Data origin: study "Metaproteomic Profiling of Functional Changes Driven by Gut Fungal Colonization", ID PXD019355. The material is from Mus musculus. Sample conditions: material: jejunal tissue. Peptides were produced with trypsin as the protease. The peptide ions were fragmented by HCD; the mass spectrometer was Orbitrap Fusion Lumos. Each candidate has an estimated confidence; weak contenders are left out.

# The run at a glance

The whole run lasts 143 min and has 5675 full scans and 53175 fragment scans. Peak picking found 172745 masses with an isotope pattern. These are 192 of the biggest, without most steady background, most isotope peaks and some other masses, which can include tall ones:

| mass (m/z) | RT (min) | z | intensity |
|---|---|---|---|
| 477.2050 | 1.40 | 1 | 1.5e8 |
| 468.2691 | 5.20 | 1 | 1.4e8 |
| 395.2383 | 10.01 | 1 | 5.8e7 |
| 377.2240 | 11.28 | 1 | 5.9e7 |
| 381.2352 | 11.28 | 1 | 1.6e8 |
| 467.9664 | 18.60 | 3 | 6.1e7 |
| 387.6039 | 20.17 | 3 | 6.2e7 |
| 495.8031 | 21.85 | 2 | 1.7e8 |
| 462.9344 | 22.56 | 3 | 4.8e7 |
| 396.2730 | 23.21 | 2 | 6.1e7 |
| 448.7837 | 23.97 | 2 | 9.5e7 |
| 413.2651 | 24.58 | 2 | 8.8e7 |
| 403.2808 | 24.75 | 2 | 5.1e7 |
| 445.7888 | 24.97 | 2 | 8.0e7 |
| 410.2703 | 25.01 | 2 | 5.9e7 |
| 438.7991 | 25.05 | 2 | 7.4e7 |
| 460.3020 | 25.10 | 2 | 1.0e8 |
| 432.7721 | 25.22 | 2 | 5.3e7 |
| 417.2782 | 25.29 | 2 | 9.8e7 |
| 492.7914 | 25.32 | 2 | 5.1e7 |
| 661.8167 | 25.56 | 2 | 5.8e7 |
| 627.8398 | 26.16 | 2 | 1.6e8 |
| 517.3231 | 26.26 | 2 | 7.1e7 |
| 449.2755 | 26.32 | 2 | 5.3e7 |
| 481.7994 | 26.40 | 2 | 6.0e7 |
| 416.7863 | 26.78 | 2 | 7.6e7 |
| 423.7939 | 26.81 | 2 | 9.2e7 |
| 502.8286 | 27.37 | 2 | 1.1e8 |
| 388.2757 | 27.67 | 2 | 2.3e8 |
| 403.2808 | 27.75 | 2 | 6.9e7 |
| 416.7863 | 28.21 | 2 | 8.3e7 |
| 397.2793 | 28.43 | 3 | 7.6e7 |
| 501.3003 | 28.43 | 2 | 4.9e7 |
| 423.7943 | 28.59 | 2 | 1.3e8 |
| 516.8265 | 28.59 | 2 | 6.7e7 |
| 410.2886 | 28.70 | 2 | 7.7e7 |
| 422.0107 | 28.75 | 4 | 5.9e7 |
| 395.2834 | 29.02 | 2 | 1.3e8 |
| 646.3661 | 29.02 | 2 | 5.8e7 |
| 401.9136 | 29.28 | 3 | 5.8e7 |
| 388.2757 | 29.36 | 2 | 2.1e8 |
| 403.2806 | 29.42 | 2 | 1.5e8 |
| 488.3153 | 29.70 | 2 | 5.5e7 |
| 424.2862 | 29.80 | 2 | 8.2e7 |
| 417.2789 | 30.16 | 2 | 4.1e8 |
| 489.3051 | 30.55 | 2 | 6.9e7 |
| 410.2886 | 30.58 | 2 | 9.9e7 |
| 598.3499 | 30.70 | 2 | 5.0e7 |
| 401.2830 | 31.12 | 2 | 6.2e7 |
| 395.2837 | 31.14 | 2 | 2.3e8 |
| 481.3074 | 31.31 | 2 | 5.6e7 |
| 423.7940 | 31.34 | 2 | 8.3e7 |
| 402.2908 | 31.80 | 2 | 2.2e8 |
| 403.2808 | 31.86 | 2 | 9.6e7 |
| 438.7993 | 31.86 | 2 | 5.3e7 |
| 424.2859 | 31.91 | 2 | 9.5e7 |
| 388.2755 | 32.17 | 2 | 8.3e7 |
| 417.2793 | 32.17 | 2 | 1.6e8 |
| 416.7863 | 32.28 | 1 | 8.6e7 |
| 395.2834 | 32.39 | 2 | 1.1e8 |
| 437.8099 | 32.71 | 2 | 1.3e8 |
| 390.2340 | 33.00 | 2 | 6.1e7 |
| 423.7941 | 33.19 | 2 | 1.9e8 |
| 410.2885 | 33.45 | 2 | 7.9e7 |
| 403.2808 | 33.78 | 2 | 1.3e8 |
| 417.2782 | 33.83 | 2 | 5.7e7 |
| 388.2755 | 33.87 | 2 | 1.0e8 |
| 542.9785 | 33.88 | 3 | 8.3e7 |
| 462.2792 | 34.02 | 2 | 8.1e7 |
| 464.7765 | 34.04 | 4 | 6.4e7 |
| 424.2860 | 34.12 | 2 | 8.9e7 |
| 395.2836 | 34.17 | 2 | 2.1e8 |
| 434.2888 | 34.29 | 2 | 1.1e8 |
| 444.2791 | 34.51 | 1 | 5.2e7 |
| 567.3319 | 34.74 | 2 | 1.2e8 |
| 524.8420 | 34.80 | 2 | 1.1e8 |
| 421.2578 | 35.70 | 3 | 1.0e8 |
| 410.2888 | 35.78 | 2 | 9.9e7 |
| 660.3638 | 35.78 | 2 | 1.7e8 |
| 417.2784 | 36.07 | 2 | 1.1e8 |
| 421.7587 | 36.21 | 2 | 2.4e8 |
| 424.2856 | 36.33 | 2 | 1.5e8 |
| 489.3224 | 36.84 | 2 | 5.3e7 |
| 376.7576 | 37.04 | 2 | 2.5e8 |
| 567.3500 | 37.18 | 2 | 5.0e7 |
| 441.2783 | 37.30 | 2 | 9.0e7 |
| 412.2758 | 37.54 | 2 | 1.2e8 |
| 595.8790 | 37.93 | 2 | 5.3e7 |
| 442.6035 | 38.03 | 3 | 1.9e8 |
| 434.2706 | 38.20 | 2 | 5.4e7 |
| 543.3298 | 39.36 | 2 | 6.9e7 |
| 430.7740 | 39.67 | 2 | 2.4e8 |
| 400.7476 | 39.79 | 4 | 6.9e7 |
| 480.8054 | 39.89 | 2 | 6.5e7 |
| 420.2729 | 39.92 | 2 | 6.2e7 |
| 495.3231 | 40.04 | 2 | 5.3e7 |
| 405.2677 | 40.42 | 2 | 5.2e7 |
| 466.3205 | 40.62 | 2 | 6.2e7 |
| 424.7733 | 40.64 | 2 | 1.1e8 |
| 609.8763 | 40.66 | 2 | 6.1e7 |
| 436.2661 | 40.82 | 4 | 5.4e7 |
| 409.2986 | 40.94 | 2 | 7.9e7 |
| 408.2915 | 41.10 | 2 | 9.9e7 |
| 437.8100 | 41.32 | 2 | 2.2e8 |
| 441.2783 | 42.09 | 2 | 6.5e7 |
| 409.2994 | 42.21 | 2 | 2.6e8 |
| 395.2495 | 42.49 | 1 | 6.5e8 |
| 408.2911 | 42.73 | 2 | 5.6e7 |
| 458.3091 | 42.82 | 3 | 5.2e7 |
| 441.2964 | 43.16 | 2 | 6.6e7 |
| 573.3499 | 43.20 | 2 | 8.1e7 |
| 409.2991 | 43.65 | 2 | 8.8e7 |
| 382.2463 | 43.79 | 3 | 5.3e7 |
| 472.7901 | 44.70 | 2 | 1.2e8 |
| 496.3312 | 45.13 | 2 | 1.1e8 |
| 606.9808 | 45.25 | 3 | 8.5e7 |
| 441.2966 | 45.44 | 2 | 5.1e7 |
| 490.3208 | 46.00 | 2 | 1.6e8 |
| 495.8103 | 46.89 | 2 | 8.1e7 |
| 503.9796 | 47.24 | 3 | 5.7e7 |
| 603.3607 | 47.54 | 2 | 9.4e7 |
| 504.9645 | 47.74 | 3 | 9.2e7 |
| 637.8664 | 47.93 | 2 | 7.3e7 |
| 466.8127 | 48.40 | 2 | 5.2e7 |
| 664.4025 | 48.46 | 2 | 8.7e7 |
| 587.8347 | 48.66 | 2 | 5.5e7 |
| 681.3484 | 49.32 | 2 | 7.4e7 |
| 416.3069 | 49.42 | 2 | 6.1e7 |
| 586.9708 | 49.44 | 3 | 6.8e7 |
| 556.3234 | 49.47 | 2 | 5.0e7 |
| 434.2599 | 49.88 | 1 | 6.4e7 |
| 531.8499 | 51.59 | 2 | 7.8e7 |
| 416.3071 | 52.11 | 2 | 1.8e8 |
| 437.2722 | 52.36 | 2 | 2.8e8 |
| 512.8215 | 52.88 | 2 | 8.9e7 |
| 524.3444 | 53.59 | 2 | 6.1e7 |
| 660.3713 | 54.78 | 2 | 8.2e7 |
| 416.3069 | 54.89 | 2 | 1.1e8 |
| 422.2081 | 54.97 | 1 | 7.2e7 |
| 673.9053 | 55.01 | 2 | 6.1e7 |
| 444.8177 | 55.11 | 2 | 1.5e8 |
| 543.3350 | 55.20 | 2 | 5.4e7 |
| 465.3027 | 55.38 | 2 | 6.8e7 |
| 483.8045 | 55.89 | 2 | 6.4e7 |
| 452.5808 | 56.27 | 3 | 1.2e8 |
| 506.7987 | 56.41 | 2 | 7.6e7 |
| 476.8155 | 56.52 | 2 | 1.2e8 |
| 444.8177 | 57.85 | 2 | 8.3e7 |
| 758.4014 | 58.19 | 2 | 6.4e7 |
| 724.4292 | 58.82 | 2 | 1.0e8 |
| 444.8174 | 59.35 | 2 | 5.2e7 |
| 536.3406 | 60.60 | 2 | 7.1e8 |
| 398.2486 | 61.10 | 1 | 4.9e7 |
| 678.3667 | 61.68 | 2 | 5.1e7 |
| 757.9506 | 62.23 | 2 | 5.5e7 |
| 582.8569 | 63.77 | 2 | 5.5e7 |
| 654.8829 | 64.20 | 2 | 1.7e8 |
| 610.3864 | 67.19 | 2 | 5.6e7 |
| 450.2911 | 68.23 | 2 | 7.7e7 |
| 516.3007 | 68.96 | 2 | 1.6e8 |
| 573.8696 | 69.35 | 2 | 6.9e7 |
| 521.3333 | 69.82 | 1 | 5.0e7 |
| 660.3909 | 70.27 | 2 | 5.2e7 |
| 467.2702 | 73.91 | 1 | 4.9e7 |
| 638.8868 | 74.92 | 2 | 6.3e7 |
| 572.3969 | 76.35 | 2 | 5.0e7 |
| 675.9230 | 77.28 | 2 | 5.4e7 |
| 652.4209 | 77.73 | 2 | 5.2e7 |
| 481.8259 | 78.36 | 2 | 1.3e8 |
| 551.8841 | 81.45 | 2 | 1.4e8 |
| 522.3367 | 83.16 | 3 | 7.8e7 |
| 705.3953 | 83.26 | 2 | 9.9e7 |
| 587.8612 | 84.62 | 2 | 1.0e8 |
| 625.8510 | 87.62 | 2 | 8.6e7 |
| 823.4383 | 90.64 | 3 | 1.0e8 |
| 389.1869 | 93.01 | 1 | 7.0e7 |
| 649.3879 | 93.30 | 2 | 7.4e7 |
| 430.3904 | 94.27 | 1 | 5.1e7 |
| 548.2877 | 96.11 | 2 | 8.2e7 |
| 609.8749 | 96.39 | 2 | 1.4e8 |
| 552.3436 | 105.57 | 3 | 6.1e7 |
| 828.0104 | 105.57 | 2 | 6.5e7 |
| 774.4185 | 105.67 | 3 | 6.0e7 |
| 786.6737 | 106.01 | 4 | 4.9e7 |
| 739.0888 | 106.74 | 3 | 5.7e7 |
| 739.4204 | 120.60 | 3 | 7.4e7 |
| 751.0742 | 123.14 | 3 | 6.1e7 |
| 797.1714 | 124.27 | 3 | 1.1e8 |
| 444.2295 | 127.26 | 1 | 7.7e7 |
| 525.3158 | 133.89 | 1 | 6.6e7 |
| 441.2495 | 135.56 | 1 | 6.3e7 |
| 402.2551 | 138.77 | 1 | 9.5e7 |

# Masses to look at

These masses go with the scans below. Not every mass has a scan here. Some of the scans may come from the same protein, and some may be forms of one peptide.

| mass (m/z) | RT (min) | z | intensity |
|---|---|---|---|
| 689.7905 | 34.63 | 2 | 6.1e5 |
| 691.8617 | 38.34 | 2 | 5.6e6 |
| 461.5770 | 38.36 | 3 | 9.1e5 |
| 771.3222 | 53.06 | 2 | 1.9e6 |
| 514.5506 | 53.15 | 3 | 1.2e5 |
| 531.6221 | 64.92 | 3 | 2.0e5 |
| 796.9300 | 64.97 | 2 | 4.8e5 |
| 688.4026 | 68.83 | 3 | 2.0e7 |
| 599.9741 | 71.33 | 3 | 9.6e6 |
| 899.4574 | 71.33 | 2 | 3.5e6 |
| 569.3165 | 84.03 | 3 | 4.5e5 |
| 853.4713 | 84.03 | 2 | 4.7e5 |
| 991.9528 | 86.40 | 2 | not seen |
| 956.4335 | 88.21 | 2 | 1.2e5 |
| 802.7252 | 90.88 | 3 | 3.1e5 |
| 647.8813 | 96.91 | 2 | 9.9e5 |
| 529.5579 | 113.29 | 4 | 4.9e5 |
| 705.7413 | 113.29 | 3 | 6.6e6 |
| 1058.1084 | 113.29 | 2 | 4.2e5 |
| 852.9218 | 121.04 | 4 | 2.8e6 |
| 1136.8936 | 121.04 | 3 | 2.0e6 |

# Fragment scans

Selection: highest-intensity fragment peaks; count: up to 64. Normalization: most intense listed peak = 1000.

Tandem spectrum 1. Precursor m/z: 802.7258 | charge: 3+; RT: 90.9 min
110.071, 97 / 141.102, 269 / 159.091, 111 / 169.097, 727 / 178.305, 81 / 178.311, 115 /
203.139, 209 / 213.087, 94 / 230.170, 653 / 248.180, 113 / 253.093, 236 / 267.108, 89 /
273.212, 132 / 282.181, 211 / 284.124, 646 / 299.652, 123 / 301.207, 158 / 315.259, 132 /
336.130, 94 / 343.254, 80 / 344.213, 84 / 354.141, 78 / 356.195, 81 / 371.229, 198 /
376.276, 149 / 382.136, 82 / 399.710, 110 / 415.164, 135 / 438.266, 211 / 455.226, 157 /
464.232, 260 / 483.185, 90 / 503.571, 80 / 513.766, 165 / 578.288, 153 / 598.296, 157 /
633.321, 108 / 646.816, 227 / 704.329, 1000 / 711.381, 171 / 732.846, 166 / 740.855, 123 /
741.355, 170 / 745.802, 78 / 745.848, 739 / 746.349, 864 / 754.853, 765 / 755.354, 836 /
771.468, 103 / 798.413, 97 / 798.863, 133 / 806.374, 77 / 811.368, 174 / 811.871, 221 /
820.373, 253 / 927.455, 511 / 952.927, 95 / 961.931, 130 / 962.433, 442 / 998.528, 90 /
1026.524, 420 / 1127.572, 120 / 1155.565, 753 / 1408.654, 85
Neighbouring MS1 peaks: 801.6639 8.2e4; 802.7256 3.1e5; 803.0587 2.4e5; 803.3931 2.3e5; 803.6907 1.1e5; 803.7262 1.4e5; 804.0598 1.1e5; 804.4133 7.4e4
Best candidate: [+229.1629]-AHC[+57.0215]LSEVEHDTMPADLPAIA
Match confidence: high, 99%
Fragment assignments: 110.071 -> imm. H; 141.102 -> int. PA-CO; 169.097 -> int. PA; 203.139 -> y2+; 230.170 -> intact tag; 253.093 -> int. HD; 267.108 -> int. EH; 273.212 -> a1+; 282.181 -> int. LPA; 284.124 -> int. PAD; 299.652 -> b3++; 301.207 -> b1+; 336.130 -> int. HDT-H2O; 354.141 -> int. HDT; 356.195 -> b4++; 371.229 -> y4+; 382.136 -> int. EHD; 399.710 -> b5++; 415.164 -> int. MPAD; 438.266 -> b2+; 455.226 -> b6-H2O++; 464.232 -> b6++; 483.185 -> int. EHDT; 513.766 -> b7++; 578.288 -> b8++; 598.296 -> b3+; 646.816 -> b9++; 704.329 -> b10++; 711.381 -> b4+; 745.848 -> b11-H2O++; 746.349 -> b11-H2O++ isotope; 754.853 -> b11++; 755.354 -> b11++ isotope; 798.413 -> b5+; 811.368 -> b12-H2O++; 811.871 -> b12-H2O++ isotope; 820.373 -> b12++; 927.455 -> b6+; 952.927 -> b15-H2O++; 961.931 -> b15++; 998.528 -> a7+; 1026.524 -> b7+; 1127.572 -> a8+; 1155.565 -> b8+

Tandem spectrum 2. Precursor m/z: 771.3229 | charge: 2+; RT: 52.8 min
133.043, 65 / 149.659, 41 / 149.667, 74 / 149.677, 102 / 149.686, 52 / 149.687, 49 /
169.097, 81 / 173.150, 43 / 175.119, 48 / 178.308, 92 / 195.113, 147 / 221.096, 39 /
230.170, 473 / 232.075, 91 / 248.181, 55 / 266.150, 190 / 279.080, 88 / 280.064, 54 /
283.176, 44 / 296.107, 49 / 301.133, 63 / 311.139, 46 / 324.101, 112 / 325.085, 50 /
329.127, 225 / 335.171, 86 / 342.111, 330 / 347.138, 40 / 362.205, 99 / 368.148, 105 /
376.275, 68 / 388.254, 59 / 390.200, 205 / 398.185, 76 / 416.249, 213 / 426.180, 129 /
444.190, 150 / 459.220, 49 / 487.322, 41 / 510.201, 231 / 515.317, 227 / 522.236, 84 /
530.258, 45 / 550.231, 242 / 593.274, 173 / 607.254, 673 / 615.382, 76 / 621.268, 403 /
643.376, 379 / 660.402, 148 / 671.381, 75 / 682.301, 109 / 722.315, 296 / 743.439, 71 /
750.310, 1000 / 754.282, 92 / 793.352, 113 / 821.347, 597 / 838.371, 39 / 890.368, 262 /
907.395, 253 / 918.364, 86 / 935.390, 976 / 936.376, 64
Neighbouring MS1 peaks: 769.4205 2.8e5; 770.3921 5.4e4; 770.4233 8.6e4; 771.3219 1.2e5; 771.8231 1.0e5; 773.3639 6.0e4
Best candidate: [+229.1629]-C[+57.0215]C[+57.0215]AEANPPAC[+57.0215]Y
Match confidence: high, 99%
Fragment assignments: 133.043 -> imm. C(cam); 169.097 -> int. PA; 195.113 -> int. PP; 230.170 -> intact tag; 232.075 -> int. C[+57.0215]A; 266.150 -> int. PPA; 324.101 -> y2-H2O+; 329.127 -> int. PAC[+57.0215]; 342.111 -> y2+; 362.205 -> a1+; 390.200 -> b1+; 426.180 -> int. PPAC[+57.0215]; 510.201 -> y4+; 522.236 -> a2+; 550.231 -> b2+; 593.274 -> a3+; 607.254 -> y5+; 621.268 -> b3+; 722.315 -> a4+; 750.310 -> b4+; 793.352 -> a5+; 821.347 -> b5+; 907.395 -> a6+; 918.364 -> b6-NH3+; 935.390 -> b6+

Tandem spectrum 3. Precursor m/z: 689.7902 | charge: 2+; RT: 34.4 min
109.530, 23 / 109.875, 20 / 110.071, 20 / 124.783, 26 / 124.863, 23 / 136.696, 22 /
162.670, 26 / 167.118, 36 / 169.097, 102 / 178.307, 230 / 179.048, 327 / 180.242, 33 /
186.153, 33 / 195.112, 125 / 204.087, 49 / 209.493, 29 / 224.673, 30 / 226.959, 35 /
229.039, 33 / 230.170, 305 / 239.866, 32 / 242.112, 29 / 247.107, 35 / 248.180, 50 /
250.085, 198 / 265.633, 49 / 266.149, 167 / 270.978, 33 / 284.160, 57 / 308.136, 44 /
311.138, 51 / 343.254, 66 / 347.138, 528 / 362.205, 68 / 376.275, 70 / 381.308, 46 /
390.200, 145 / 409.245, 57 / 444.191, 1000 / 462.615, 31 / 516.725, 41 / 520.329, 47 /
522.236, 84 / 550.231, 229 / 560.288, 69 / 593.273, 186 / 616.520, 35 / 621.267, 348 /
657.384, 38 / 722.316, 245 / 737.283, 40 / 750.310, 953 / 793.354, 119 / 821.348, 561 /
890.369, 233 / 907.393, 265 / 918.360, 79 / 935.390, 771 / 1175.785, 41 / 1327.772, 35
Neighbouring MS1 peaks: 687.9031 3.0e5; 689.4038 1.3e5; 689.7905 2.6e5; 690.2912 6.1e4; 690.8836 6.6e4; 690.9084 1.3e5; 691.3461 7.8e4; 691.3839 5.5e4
Compared with scan 2, this peptide measures about 163.07 Da lighter. Recurring here: that scan's b1+, b2+, b3+, b4+, b5+ and b6+. Moved by the same mass: that scan's y2+ to 179.048 (y1+ here), y4+ to 347.138 (y3+ here), y5+ to 444.191 (y4+ here).
Best candidate: [+229.1629]-C[+57.0215]C[+57.0215]AEANPPAC[+57.0215]
Match confidence: high, 99%
Fragment assignments: 167.118 -> int. PP-CO; 169.097 -> int. PA; 179.048 -> y1+; 195.112 -> int. PP; 230.170 -> intact tag; 250.085 -> y2+; 266.149 -> int. PPA; 347.138 -> y3+; 362.205 -> a1+; 390.200 -> b1+; 444.191 -> y4+; 522.236 -> a2+; 550.231 -> b2+; 593.273 -> a3+; 621.267 -> b3+; 722.316 -> a4+; 750.310 -> b4+; 793.354 -> a5+; 821.348 -> b5+; 907.393 -> a6+; 918.360 -> b6-NH3+; 935.390 -> b6+

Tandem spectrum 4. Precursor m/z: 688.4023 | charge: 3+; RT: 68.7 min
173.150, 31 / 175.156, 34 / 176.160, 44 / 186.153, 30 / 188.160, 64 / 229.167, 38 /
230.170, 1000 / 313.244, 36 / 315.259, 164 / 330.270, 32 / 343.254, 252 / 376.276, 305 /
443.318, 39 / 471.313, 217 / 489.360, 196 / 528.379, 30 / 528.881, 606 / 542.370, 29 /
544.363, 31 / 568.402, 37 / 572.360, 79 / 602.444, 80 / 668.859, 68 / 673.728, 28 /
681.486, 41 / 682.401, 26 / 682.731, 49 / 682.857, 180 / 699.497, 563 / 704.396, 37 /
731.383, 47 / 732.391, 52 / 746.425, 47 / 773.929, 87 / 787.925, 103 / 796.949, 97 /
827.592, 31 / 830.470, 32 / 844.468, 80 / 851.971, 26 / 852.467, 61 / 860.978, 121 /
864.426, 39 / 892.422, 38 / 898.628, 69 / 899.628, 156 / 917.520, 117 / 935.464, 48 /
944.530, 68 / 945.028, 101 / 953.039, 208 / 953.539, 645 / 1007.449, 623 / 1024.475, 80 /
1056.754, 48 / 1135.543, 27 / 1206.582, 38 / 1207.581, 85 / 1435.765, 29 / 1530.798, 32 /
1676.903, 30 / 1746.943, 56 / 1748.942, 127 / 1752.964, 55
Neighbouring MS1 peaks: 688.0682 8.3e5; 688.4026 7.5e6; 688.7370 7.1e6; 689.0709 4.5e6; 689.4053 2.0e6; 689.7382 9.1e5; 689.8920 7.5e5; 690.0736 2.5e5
Best candidate: [+229.1629]-LQTC[+57.0215]C[+57.0215]DK[+229.1629]PLLK[+229.1629]
Match confidence: high, 99%
Fragment assignments: 230.170 -> intact tag; 315.259 -> a1+; 343.254 -> b1+; 376.276 -> y1+; 443.318 -> a2+; 471.313 -> b2+; 489.360 -> y2+; 528.881 -> y5++; 544.363 -> a3+; 568.402 -> int. K[+229.1629]PL; 572.360 -> b3+; 602.444 -> y3+; 681.486 -> y4-H2O+; 682.401 -> prec-H2O+++; 682.731 -> prec-NH3+++; 682.857 -> b7++; 699.497 -> y4+; 704.396 -> a4+; 731.383 -> b8++; 732.391 -> b4+; 746.425 -> y8++; 787.925 -> b9++; 796.949 -> y9++; 844.468 -> b10++; 851.971 -> y10-H2O++; 852.467 -> y10-NH3++; 860.978 -> y10++; 864.426 -> a5+; 892.422 -> b5+; 1007.449 -> b6+; 1056.754 -> y5+

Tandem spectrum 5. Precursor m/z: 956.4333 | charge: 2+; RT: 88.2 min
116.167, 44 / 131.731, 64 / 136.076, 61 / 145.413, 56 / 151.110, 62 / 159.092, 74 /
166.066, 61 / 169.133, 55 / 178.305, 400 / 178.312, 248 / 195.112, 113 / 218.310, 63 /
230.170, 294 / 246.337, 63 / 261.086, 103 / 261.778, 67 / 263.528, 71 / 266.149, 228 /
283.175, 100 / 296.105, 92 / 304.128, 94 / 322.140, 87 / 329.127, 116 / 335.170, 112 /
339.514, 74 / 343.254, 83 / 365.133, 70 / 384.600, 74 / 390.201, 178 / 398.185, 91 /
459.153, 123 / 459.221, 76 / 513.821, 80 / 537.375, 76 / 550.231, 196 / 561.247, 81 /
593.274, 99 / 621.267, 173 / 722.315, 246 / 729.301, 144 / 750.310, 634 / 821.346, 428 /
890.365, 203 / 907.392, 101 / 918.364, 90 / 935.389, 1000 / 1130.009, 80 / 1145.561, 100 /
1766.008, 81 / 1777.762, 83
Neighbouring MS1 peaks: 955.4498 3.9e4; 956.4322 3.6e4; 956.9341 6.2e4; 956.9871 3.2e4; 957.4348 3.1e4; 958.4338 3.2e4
Against scan 2, the neutral mass is about 370.22 Da heavier. Shared peaks include scan 2's b1+, b2+, b3+, b4+, b5+ and b6+.
Best candidate: [+229.1629]-C[+57.0215]C[+57.0215]AEANPPAC[+57.0215]YGTVL
Match confidence: fairly high, 85%
Fragment assignments: 136.076 -> imm. Y; 230.170 -> intact tag; 266.149 -> int. PPA; 304.128 -> int. YGT-H2O; 322.140 -> int. YGT; 329.127 -> int. PAC[+57.0215]; 390.201 -> b1+; 550.231 -> b2+; 593.274 -> a3+; 621.267 -> b3+; 722.315 -> a4+; 750.310 -> b4+; 821.346 -> b5+; 907.392 -> a6+; 918.364 -> b6-NH3+; 935.389 -> b6+

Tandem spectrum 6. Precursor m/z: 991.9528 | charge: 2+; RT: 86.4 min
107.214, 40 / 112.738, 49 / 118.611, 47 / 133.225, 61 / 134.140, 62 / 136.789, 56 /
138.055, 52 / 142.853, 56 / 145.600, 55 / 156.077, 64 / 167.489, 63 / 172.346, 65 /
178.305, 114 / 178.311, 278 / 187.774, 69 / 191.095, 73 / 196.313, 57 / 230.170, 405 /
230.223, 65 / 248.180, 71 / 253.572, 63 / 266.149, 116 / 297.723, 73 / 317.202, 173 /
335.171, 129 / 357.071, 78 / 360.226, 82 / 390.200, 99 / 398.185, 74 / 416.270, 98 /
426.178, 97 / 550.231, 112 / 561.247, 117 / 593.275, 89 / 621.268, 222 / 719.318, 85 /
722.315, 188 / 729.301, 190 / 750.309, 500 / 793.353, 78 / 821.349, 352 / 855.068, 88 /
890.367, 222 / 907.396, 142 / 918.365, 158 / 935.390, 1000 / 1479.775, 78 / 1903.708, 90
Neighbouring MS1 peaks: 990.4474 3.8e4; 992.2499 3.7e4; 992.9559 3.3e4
Against scan 5, the neutral mass is about 71.04 Da heavier. The peaks in common include scan 5's b1+, b2+, b3+, b4+, b5+ and b6+.
Best candidate: [+229.1629]-C[+57.0215]C[+57.0215]AEANPPAC[+57.0215]YGTVLA
Match confidence: medium, 75%
Fragment assignments: 230.170 -> intact tag; 266.149 -> int. PPA; 390.200 -> b1+; 426.178 -> int. PPAC[+57.0215]; 550.231 -> b2+; 593.275 -> a3+; 621.268 -> b3+; 722.315 -> a4+; 750.309 -> b4+; 793.353 -> a5+; 821.349 -> b5+; 907.396 -> a6+; 918.365 -> b6-NH3+; 935.390 -> b6+

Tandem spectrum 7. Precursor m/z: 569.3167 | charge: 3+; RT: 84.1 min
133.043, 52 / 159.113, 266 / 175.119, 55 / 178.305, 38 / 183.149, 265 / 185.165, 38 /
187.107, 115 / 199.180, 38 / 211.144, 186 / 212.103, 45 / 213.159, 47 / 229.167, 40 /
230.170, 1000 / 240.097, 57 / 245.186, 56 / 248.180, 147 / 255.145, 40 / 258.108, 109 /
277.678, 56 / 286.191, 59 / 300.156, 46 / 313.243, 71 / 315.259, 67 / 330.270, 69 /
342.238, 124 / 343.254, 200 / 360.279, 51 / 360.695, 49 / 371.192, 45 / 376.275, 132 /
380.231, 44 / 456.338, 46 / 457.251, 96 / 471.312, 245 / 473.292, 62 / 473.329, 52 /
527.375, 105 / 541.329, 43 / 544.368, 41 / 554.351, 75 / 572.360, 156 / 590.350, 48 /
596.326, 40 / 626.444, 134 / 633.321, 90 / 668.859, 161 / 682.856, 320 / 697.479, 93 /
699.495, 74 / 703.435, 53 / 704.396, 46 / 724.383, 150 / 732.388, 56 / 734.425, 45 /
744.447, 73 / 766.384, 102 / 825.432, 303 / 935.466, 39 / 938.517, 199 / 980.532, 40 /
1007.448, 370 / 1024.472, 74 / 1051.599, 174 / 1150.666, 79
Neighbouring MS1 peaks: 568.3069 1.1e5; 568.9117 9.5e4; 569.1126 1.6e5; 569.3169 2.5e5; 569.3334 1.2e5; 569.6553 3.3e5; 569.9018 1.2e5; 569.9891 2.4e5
Against scan 4, the neutral mass is about 357.26 Da lighter. Shared peaks include that scan's b1+, b2+, b3+, b4+, b6+ and b7++. Moved by the same mass: scan 4's y3+ to 245.186 (y2+ here), y4+ to 342.238 (y3+ here), y5+ to 699.495 (y4+ here).
Best candidate: [+229.1629]-LQTC[+57.0215]C[+57.0215]DK[+229.1629]PLL
Match confidence: high, 99%
Fragment assignments: 133.043 -> imm. C(cam); 230.170 -> intact tag; 245.186 -> y2+; 315.259 -> a1+; 342.238 -> y3+; 343.254 -> b1+; 471.312 -> b2+; 544.368 -> a3+; 554.351 -> b3-H2O+; 572.360 -> b3+; 633.321 -> int. C[+57.0215]DK[+229.1629]; 682.856 -> b7++; 699.495 -> y4+; 704.396 -> a4+; 732.388 -> b4+; 1007.448 -> b6+

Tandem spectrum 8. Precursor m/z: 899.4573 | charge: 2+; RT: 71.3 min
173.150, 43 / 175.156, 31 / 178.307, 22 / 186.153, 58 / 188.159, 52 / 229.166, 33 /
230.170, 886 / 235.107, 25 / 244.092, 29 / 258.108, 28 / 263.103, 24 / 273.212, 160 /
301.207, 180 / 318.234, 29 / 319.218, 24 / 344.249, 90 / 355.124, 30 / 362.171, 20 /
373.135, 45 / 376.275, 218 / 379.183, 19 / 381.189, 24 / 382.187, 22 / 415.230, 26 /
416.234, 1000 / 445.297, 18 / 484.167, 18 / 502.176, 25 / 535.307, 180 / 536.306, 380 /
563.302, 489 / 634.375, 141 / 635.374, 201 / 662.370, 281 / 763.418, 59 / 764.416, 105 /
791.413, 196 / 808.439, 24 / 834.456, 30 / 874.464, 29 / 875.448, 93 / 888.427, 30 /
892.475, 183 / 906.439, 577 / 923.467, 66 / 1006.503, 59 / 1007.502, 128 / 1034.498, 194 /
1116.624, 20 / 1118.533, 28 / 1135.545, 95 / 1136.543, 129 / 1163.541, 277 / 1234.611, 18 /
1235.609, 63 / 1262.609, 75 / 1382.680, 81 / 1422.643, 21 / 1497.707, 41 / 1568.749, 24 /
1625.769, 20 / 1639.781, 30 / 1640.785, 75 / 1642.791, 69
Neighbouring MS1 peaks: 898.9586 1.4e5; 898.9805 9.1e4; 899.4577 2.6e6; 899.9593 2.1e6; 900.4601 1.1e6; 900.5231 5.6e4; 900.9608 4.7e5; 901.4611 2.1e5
Best candidate: [+229.1629]-ADFVEDQEVC[+57.0215]K[+229.1629]
Match confidence: high, 99%
Fragment assignments: 230.170 -> intact tag; 235.107 -> int. DF-CO; 244.092 -> int. DQ; 258.108 -> int. QE; 263.103 -> int. DF; 273.212 -> a1+; 301.207 -> b1+; 355.124 -> int. EDQ-H2O; 362.171 -> int. DFV; 373.135 -> int. EDQ; 376.275 -> y1+; 416.234 -> b2+; 502.176 -> int. EDQE; 535.307 -> a3+; 536.306 -> y2+; 563.302 -> b3+; 634.375 -> a4+; 635.374 -> y3+; 662.370 -> b4+; 763.418 -> a5+; 764.416 -> y4+; 791.413 -> b5+; 874.464 -> y5-H2O+; 875.448 -> y5-NH3+; 888.427 -> b6-H2O+; 892.475 -> y5+; 906.439 -> b6+; 1006.503 -> a7+; 1007.502 -> y6+; 1034.498 -> b7+; 1118.533 -> y7-H2O+; 1135.545 -> a8+; 1136.543 -> y7+; 1163.541 -> b8+; 1234.611 -> a9+; 1235.609 -> y8+; 1262.609 -> b9+; 1382.680 -> y9+; 1422.643 -> b10+; 1497.707 -> y10+

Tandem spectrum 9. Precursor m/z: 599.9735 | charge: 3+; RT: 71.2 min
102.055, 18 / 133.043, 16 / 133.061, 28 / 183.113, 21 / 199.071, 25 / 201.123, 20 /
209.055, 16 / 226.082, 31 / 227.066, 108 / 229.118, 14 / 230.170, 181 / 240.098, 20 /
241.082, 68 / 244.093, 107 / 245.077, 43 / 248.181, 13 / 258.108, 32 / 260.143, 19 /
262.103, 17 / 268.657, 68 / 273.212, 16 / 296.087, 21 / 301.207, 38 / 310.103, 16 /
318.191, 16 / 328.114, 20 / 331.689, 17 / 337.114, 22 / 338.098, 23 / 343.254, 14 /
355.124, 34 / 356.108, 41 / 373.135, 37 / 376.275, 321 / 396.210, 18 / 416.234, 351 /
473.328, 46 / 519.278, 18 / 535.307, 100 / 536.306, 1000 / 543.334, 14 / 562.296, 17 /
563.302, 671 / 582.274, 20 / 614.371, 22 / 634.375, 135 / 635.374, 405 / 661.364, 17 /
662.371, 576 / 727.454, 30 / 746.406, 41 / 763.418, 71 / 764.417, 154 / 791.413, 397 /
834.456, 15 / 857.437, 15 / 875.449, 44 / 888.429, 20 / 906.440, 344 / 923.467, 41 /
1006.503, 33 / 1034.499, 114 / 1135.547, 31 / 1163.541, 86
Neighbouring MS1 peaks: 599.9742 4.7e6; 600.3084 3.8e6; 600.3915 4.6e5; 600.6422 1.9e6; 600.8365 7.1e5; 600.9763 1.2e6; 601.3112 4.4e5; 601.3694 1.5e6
The same neutral mass as scan 8, in a different charge state and at about the same time. The peaks in common include that scan's b5+, b6+, b7+, b8+, y1+, y2+, y3+ and y4+.
Best candidate: [+229.1629]-ADFVEDQEVC[+57.0215]K[+229.1629]
Match confidence: high, 99%
Fragment assignments: 102.055 -> imm. E; 133.043 -> imm. C(cam); 201.123 -> int. VE-CO; 227.066 -> int. ED-H2O; 229.118 -> int. VE; 230.170 -> intact tag; 240.098 -> int. QE-H2O; 244.093 -> int. DQ; 245.077 -> int. ED; 258.108 -> int. QE; 260.143 -> y2-NH3++; 268.657 -> y2++; 273.212 -> a1+; 301.207 -> b1+; 318.191 -> y3++; 355.124 -> int. EDQ-H2O; 373.135 -> int. EDQ; 376.275 -> y1+; 416.234 -> b2+; 519.278 -> y2-NH3+; 535.307 -> a3+; 536.306 -> y2+; 563.302 -> b3+; 634.375 -> a4+; 635.374 -> y3+; 662.371 -> b4+; 746.406 -> y4-H2O+; 763.418 -> a5+; 764.417 -> y4+; 791.413 -> b5+; 875.449 -> y5-NH3+; 888.429 -> b6-H2O+; 906.440 -> b6+; 1006.503 -> a7+; 1034.499 -> b7+; 1135.547 -> a8+; 1163.541 -> b8+

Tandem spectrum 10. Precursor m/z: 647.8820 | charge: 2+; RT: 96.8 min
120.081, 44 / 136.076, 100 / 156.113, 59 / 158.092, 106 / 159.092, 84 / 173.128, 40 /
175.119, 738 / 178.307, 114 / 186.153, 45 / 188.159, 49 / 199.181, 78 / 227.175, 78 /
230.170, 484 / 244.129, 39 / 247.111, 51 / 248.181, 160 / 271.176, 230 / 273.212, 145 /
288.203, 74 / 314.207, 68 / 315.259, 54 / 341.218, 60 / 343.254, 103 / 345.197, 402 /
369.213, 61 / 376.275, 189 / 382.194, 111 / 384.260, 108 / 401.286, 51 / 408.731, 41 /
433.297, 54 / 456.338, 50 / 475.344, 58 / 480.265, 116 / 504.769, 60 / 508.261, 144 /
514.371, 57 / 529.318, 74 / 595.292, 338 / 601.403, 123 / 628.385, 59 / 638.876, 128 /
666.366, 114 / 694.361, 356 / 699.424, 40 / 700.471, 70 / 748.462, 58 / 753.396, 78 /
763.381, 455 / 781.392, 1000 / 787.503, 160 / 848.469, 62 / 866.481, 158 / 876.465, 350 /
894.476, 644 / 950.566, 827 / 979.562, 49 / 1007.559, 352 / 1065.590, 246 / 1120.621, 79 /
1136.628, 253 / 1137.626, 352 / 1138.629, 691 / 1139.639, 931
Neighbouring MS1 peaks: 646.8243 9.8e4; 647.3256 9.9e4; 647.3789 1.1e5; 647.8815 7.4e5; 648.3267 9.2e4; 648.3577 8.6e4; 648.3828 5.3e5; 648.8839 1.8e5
Best candidate: [+229.1629]-DYSVSLLLR
Match confidence: high, 99%
Fragment assignments: 136.076 -> imm. Y; 158.092 -> y1-NH3+; 175.119 -> y1+; 199.181 -> int. LL-CO; 227.175 -> int. LL; 230.170 -> intact tag; 271.176 -> y2-NH3+; 288.203 -> y2+; 314.207 -> int. SLL; 345.197 -> b1+; 384.260 -> y3-NH3+; 401.286 -> y3+; 480.265 -> a2+; 508.261 -> b2+; 514.371 -> y4+; 595.292 -> b3+; 601.403 -> y5+; 638.876 -> prec-H2O++; 666.366 -> a4+; 694.361 -> b4+; 700.471 -> y6+; 753.396 -> a5+; 763.381 -> b5-H2O+; 781.392 -> b5+; 787.503 -> y7+; 866.481 -> a6+; 876.465 -> b6-H2O+; 894.476 -> b6+; 950.566 -> y8+; 979.562 -> a7+; 1007.559 -> b7+

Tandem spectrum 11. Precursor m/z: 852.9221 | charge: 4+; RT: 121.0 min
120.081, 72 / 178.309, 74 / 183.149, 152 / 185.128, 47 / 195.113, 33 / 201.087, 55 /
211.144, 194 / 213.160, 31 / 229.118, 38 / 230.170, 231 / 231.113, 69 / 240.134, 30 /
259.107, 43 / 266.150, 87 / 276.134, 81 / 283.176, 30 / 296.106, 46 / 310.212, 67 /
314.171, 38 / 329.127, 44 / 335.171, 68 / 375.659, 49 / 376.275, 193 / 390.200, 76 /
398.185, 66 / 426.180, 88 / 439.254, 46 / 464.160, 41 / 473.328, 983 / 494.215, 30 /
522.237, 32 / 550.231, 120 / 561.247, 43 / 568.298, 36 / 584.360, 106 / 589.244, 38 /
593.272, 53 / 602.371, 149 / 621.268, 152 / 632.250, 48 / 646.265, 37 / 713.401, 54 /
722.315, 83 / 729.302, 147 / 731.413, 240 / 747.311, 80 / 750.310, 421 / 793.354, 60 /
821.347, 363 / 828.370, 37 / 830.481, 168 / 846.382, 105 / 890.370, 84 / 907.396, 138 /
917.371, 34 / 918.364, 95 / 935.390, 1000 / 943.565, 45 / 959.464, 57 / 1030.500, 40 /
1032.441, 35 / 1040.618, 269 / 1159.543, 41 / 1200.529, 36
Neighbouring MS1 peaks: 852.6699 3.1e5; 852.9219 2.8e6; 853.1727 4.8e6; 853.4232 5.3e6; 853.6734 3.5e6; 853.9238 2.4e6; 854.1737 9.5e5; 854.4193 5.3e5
Compared with scan 5, the neutral mass is about 1496.81 Da heavier. Recurring here: that scan's b1+, b2+, b3+, b4+, b5+ and b6+.
Best candidate: [+229.1629]-C[+57.0215]C[+57.0215]AEANPPAC[+57.0215]YGTVLAEFQPLVEEPK[+229.1629]
Match confidence: high, 99%
Fragment assignments: 120.081 -> imm. F; 183.149 -> int. PL-CO; 185.128 -> int. LA; 195.113 -> int. PP; 201.087 -> int. AE; 211.144 -> int. PL; 213.160 -> int. VL; 229.118 -> int. VE; 230.170 -> intact tag; 266.150 -> int. PPA; 276.134 -> int. FQ; 310.212 -> int. PLV; 314.171 -> int. LAE; 329.127 -> int. PAC[+57.0215]; 376.275 -> y1+; 390.200 -> b1+; 426.180 -> int. PPAC[+57.0215]; 439.254 -> int. PLVE; 473.328 -> y2+; 522.237 -> a2+; 550.231 -> b2+; 568.298 -> int. PLVEE; 584.360 -> y3-H2O+; 589.244 -> int. PPAC[+57.0215]Y; 593.272 -> a3+; 602.371 -> y3+; 621.268 -> b3+; 646.265 -> int. PPAC[+57.0215]YG; 713.401 -> y4-H2O+; 722.315 -> a4+; 731.413 -> y4+; 750.310 -> b4+; 793.354 -> a5+; 821.347 -> b5+; 830.481 -> y5+; 907.396 -> a6+; 918.364 -> b6-NH3+; 935.390 -> b6+; 943.565 -> y6+; 1032.441 -> b7+; 1040.618 -> y7+; 1200.529 -> b9+

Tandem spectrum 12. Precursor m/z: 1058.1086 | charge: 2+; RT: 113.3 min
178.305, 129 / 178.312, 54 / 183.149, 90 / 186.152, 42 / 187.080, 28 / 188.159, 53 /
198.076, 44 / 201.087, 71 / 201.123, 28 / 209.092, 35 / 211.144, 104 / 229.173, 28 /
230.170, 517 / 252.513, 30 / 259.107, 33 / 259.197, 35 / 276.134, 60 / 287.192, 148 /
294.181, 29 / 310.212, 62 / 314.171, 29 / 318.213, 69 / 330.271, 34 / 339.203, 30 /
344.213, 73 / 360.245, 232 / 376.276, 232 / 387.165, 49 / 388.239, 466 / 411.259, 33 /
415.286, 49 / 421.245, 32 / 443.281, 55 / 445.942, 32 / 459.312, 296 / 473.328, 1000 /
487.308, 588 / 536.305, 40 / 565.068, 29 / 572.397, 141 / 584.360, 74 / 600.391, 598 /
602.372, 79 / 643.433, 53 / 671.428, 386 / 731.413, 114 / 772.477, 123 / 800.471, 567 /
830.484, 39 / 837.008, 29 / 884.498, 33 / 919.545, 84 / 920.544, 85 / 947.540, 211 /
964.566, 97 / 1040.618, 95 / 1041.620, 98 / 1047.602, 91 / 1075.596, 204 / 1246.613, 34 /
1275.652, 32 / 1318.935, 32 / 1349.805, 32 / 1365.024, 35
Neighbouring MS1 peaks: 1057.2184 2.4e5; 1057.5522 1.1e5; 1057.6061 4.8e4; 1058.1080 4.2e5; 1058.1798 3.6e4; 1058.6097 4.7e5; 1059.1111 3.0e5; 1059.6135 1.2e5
Relative to scan 11, this peptide measures about 1293.46 Da lighter. The peaks in common include scan 11's y1+, y2+, y3+, y4+, y5+ and y7+.
Best candidate: [+229.1629]-GTVLAEFQPLVEEPK[+229.1629]
Match confidence: high, 99%
Fragment assignments: 183.149 -> int. PL-CO; 201.087 -> int. AE; 201.123 -> int. TV; 211.144 -> int. PL; 230.170 -> intact tag; 259.197 -> a1+; 276.134 -> int. FQ; 287.192 -> b1+; 310.212 -> int. PLV; 314.171 -> int. LAE; 339.203 -> int. QPL; 360.245 -> a2+; 376.276 -> y1+; 388.239 -> b2+; 459.312 -> a3+; 473.328 -> y2+; 487.308 -> b3+; 572.397 -> a4+; 584.360 -> y3-H2O+; 600.391 -> b4+; 602.372 -> y3+; 643.433 -> a5+; 671.428 -> b5+; 731.413 -> y4+; 772.477 -> a6+; 800.471 -> b6+; 830.484 -> y5+; 919.545 -> a7+; 920.544 -> a7+ isotope; 947.540 -> b7+; 1040.618 -> y7+; 1041.620 -> y7+ isotope; 1047.602 -> a8+; 1075.596 -> b8+

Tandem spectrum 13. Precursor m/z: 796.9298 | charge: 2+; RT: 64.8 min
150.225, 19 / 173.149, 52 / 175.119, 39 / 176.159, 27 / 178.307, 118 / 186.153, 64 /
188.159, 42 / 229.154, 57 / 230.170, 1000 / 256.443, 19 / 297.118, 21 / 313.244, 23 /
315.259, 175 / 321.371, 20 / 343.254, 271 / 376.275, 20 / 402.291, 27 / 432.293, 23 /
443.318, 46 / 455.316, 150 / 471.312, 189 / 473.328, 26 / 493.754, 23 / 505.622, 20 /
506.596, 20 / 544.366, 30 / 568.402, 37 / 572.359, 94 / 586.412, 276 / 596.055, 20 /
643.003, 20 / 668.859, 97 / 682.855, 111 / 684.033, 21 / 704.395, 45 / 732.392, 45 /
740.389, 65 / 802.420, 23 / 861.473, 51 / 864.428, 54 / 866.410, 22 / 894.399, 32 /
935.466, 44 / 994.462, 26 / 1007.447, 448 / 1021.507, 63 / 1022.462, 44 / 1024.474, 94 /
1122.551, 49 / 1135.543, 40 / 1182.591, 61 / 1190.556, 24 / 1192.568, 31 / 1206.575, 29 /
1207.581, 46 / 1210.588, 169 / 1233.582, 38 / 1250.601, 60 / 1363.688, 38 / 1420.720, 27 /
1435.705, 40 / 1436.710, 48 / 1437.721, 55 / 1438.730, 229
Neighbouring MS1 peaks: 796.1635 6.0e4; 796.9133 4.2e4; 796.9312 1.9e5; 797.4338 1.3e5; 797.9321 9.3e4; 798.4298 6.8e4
Against scan 7, this peptide measures about 113.08 Da lighter. Shared peaks include that scan's b1+, b2+, b3+, b4+, b6+ and b7++. Moved by the same mass: scan 7's y3+ to 229.154 (y2+ here), y4+ to 586.412 (y3+ here).
Best candidate: [+229.1629]-LQTC[+57.0215]C[+57.0215]DK[+229.1629]PL
Match confidence: high, 99%
Fragment assignments: 229.154 -> y2+; 230.170 -> intact tag; 315.259 -> a1+; 343.254 -> b1+; 443.318 -> a2+; 471.312 -> b2+; 544.366 -> a3+; 568.402 -> y3-H2O+; 572.359 -> b3+; 586.412 -> y3+; 682.855 -> b7++; 704.395 -> a4+; 732.392 -> b4+; 861.473 -> y5+; 1007.447 -> b6+; 1021.507 -> y6+; 1122.551 -> y7+; 1233.582 -> y8-NH3+; 1250.601 -> y8+

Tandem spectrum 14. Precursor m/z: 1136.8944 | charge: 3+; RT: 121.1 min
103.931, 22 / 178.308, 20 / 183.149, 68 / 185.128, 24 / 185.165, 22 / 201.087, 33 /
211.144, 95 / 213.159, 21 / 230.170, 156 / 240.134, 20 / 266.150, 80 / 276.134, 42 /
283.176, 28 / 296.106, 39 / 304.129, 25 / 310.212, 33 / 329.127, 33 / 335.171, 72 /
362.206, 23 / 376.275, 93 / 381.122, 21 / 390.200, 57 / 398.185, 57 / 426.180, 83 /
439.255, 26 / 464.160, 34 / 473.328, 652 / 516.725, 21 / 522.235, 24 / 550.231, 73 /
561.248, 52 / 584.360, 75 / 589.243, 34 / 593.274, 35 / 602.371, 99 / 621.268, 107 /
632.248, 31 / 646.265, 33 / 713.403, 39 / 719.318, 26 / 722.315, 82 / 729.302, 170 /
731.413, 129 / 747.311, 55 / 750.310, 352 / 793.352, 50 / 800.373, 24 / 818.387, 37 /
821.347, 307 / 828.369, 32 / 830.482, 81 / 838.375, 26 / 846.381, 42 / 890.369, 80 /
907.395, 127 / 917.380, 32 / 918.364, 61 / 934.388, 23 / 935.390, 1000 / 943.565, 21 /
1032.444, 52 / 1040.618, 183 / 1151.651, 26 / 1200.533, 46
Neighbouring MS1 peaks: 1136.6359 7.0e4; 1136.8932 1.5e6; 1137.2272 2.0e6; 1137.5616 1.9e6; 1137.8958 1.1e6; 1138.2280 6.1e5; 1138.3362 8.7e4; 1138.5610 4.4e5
Same neutral mass as scan 11, in a different charge state and at about the same time. Shared peaks include scan 11's b9+, y1+, y2+, y3+, y4+, y5+, y6+ and y7+.
Best candidate: [+229.1629]-C[+57.0215]C[+57.0215]AEANPPAC[+57.0215]YGTVLAEFQPLVEEPK[+229.1629]
Match confidence: high, 99%
Fragment assignments: 183.149 -> int. PL-CO; 185.128 -> int. LA; 185.165 -> int. VL-CO; 201.087 -> int. AE; 211.144 -> int. PL; 213.159 -> int. VL; 230.170 -> intact tag; 266.150 -> int. PPA; 276.134 -> int. FQ; 310.212 -> int. PLV; 329.127 -> int. PAC[+57.0215]; 362.206 -> a1+; 376.275 -> y1+; 381.122 -> int. C[+57.0215]YG; 390.200 -> b1+; 426.180 -> int. PPAC[+57.0215]; 439.255 -> int. PLVE; 473.328 -> y2+; 522.235 -> a2+; 550.231 -> b2+; 584.360 -> y3-H2O+; 589.243 -> int. PPAC[+57.0215]Y; 593.274 -> a3+; 602.371 -> y3+; 621.268 -> b3+; 646.265 -> int. PPAC[+57.0215]YG; 713.403 -> y4-H2O+; 722.315 -> a4+; 731.413 -> y4+; 750.310 -> b4+; 793.352 -> a5+; 821.347 -> b5+; 830.482 -> y5+; 907.395 -> a6+; 917.380 -> b6-H2O+; 918.364 -> b6-NH3+; 935.390 -> b6+; 943.565 -> y6+; 1032.444 -> b7+; 1040.618 -> y7+; 1151.651 -> y8-NH3+; 1200.533 -> b9+

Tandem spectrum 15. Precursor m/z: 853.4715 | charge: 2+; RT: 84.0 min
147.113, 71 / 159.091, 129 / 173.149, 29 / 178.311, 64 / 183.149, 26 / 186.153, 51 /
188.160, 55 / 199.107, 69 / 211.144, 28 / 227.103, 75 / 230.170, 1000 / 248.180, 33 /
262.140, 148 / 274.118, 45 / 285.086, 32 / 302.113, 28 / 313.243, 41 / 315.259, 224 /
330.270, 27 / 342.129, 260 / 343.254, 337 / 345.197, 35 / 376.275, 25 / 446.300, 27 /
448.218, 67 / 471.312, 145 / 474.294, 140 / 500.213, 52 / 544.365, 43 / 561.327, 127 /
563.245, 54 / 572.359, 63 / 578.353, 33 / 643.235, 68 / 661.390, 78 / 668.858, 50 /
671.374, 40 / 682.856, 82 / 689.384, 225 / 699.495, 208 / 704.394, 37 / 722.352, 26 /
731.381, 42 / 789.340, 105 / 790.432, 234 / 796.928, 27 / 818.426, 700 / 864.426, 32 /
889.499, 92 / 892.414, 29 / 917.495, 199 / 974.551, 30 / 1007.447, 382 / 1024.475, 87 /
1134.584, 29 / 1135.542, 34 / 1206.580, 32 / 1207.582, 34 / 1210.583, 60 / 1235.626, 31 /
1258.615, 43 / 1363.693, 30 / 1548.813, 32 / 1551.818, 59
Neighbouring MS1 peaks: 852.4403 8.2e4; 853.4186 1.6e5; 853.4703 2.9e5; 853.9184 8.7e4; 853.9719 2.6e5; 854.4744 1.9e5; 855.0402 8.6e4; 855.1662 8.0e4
Same neutral mass as scan 7, at another charge and at about the same time. Recurring here: that scan's b1+, b2+, b3+, b6+, b7++ and y4+.
Best candidate: [+229.1629]-LQTC[+57.0215]C[+57.0215]DK[+229.1629]PLL
Match confidence: high, 99%
Fragment assignments: 230.170 -> intact tag; 315.259 -> a1+; 343.254 -> b1+; 471.312 -> b2+; 544.365 -> a3+; 572.359 -> b3+; 682.856 -> b7++; 699.495 -> y4+; 731.381 -> b8++; 864.426 -> a5+; 892.414 -> b5+; 974.551 -> y6+; 1007.447 -> b6+; 1134.584 -> y7+; 1235.626 -> y8+; 1363.693 -> y9+

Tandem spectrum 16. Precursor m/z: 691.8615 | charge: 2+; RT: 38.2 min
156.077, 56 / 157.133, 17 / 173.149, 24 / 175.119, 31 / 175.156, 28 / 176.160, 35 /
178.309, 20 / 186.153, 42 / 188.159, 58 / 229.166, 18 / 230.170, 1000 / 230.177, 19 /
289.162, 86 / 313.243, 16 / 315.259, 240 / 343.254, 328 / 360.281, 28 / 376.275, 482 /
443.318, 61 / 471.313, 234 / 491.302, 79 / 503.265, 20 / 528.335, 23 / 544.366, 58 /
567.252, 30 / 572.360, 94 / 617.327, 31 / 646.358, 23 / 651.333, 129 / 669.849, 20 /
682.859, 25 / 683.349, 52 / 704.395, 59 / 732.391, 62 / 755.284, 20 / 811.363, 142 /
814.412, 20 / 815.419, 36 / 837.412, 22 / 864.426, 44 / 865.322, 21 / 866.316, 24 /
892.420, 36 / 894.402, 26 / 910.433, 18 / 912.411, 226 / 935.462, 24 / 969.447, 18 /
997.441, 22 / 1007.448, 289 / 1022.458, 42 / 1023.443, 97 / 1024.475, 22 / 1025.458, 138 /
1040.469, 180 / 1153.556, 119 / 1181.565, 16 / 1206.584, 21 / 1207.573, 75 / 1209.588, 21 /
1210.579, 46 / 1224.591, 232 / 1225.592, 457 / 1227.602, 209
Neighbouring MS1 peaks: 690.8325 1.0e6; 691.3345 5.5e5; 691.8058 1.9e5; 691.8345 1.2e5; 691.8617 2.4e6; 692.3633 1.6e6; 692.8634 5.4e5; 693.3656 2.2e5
Against scan 13, the neutral mass is about 210.14 Da lighter. The peaks in common include scan 13's b1+, b2+, b3+, b4+ and b6+. Moved by the same mass: that scan's y3+ to 376.275 (y1+ here), y5+ to 651.333 (y3+ here), y6+ to 811.363 (y4+ here), y7+ to 912.411 (y5+ here), y8+ to 1040.469 (y6+ here).
Best candidate: [+229.1629]-LQTC[+57.0215]C[+57.0215]DK[+229.1629]
Match confidence: high, 99%
Fragment assignments: 230.170 -> intact tag; 315.259 -> a1+; 343.254 -> b1+; 376.275 -> y1+; 443.318 -> a2+; 471.313 -> b2+; 491.302 -> y2+; 544.366 -> a3+; 572.360 -> b3+; 651.333 -> y3+; 682.859 -> prec-H2O++; 683.349 -> prec-NH3++; 704.395 -> a4+; 732.391 -> b4+; 811.363 -> y4+; 864.426 -> a5+; 892.420 -> b5+; 894.402 -> y5-H2O+; 912.411 -> y5+; 1007.448 -> b6+; 1022.458 -> y6-H2O+; 1023.443 -> y6-NH3+; 1040.469 -> y6+

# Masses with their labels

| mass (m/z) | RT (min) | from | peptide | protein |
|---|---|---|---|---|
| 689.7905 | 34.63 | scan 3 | [+229.1629]-C[+57.0215]C[+57.0215]AEANPPAC[+57.0215] | Alb |
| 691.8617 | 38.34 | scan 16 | [+229.1629]-LQTC[+57.0215]C[+57.0215]DK[+229.1629] | Alb |
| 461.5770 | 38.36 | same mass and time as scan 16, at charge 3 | [+229.1629]-LQTC[+57.0215]C[+57.0215]DK[+229.1629] | Alb |
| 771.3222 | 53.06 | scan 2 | [+229.1629]-C[+57.0215]C[+57.0215]AEANPPAC[+57.0215]Y | Alb |
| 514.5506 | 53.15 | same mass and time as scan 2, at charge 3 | [+229.1629]-C[+57.0215]C[+57.0215]AEANPPAC[+57.0215]Y | Alb |
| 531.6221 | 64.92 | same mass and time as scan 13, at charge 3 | [+229.1629]-LQTC[+57.0215]C[+57.0215]DK[+229.1629]PL | Alb |
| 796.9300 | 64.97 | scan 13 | [+229.1629]-LQTC[+57.0215]C[+57.0215]DK[+229.1629]PL | Alb |
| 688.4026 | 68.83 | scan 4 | [+229.1629]-LQTC[+57.0215]C[+57.0215]DK[+229.1629]PLLK[+229.1629] | Alb |
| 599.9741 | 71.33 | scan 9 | [+229.1629]-ADFVEDQEVC[+57.0215]K[+229.1629] | Alb |
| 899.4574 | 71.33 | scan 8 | [+229.1629]-ADFVEDQEVC[+57.0215]K[+229.1629] | Alb |
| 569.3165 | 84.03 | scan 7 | [+229.1629]-LQTC[+57.0215]C[+57.0215]DK[+229.1629]PLL | Alb |
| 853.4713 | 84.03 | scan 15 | [+229.1629]-LQTC[+57.0215]C[+57.0215]DK[+229.1629]PLL | Alb |
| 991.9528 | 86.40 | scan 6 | [+229.1629]-C[+57.0215]C[+57.0215]AEANPPAC[+57.0215]YGTVLA (uncertain) | Alb, if the peptide is right |
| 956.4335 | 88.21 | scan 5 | [+229.1629]-C[+57.0215]C[+57.0215]AEANPPAC[+57.0215]YGTVL | Alb |
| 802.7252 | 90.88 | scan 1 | [+229.1629]-AHC[+57.0215]LSEVEHDTMPADLPAIA | Alb |
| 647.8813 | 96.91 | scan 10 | [+229.1629]-DYSVSLLLR | Alb |
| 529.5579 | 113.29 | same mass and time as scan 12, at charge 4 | [+229.1629]-GTVLAEFQPLVEEPK[+229.1629] | Alb |
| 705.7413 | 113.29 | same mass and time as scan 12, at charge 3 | [+229.1629]-GTVLAEFQPLVEEPK[+229.1629] | Alb |
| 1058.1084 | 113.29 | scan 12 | [+229.1629]-GTVLAEFQPLVEEPK[+229.1629] | Alb |
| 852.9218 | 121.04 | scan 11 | [+229.1629]-C[+57.0215]C[+57.0215]AEANPPAC[+57.0215]YGTVLAEFQPLVEEPK[+229.1629] | Alb |
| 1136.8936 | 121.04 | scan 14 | [+229.1629]-C[+57.0215]C[+57.0215]AEANPPAC[+57.0215]YGTVLAEFQPLVEEPK[+229.1629] | Alb |

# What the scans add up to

- Scans 1, 2, 3, 4, 5, 7, 8, 9, 10, 11, 12, 13, 14, 15 and 16: 12 peptides of Albumin (Alb, P07724). These scans cover residues 299-309, 311-341, 364-372 and 384-409 of its 608 residues. Scan 6 may belong here too.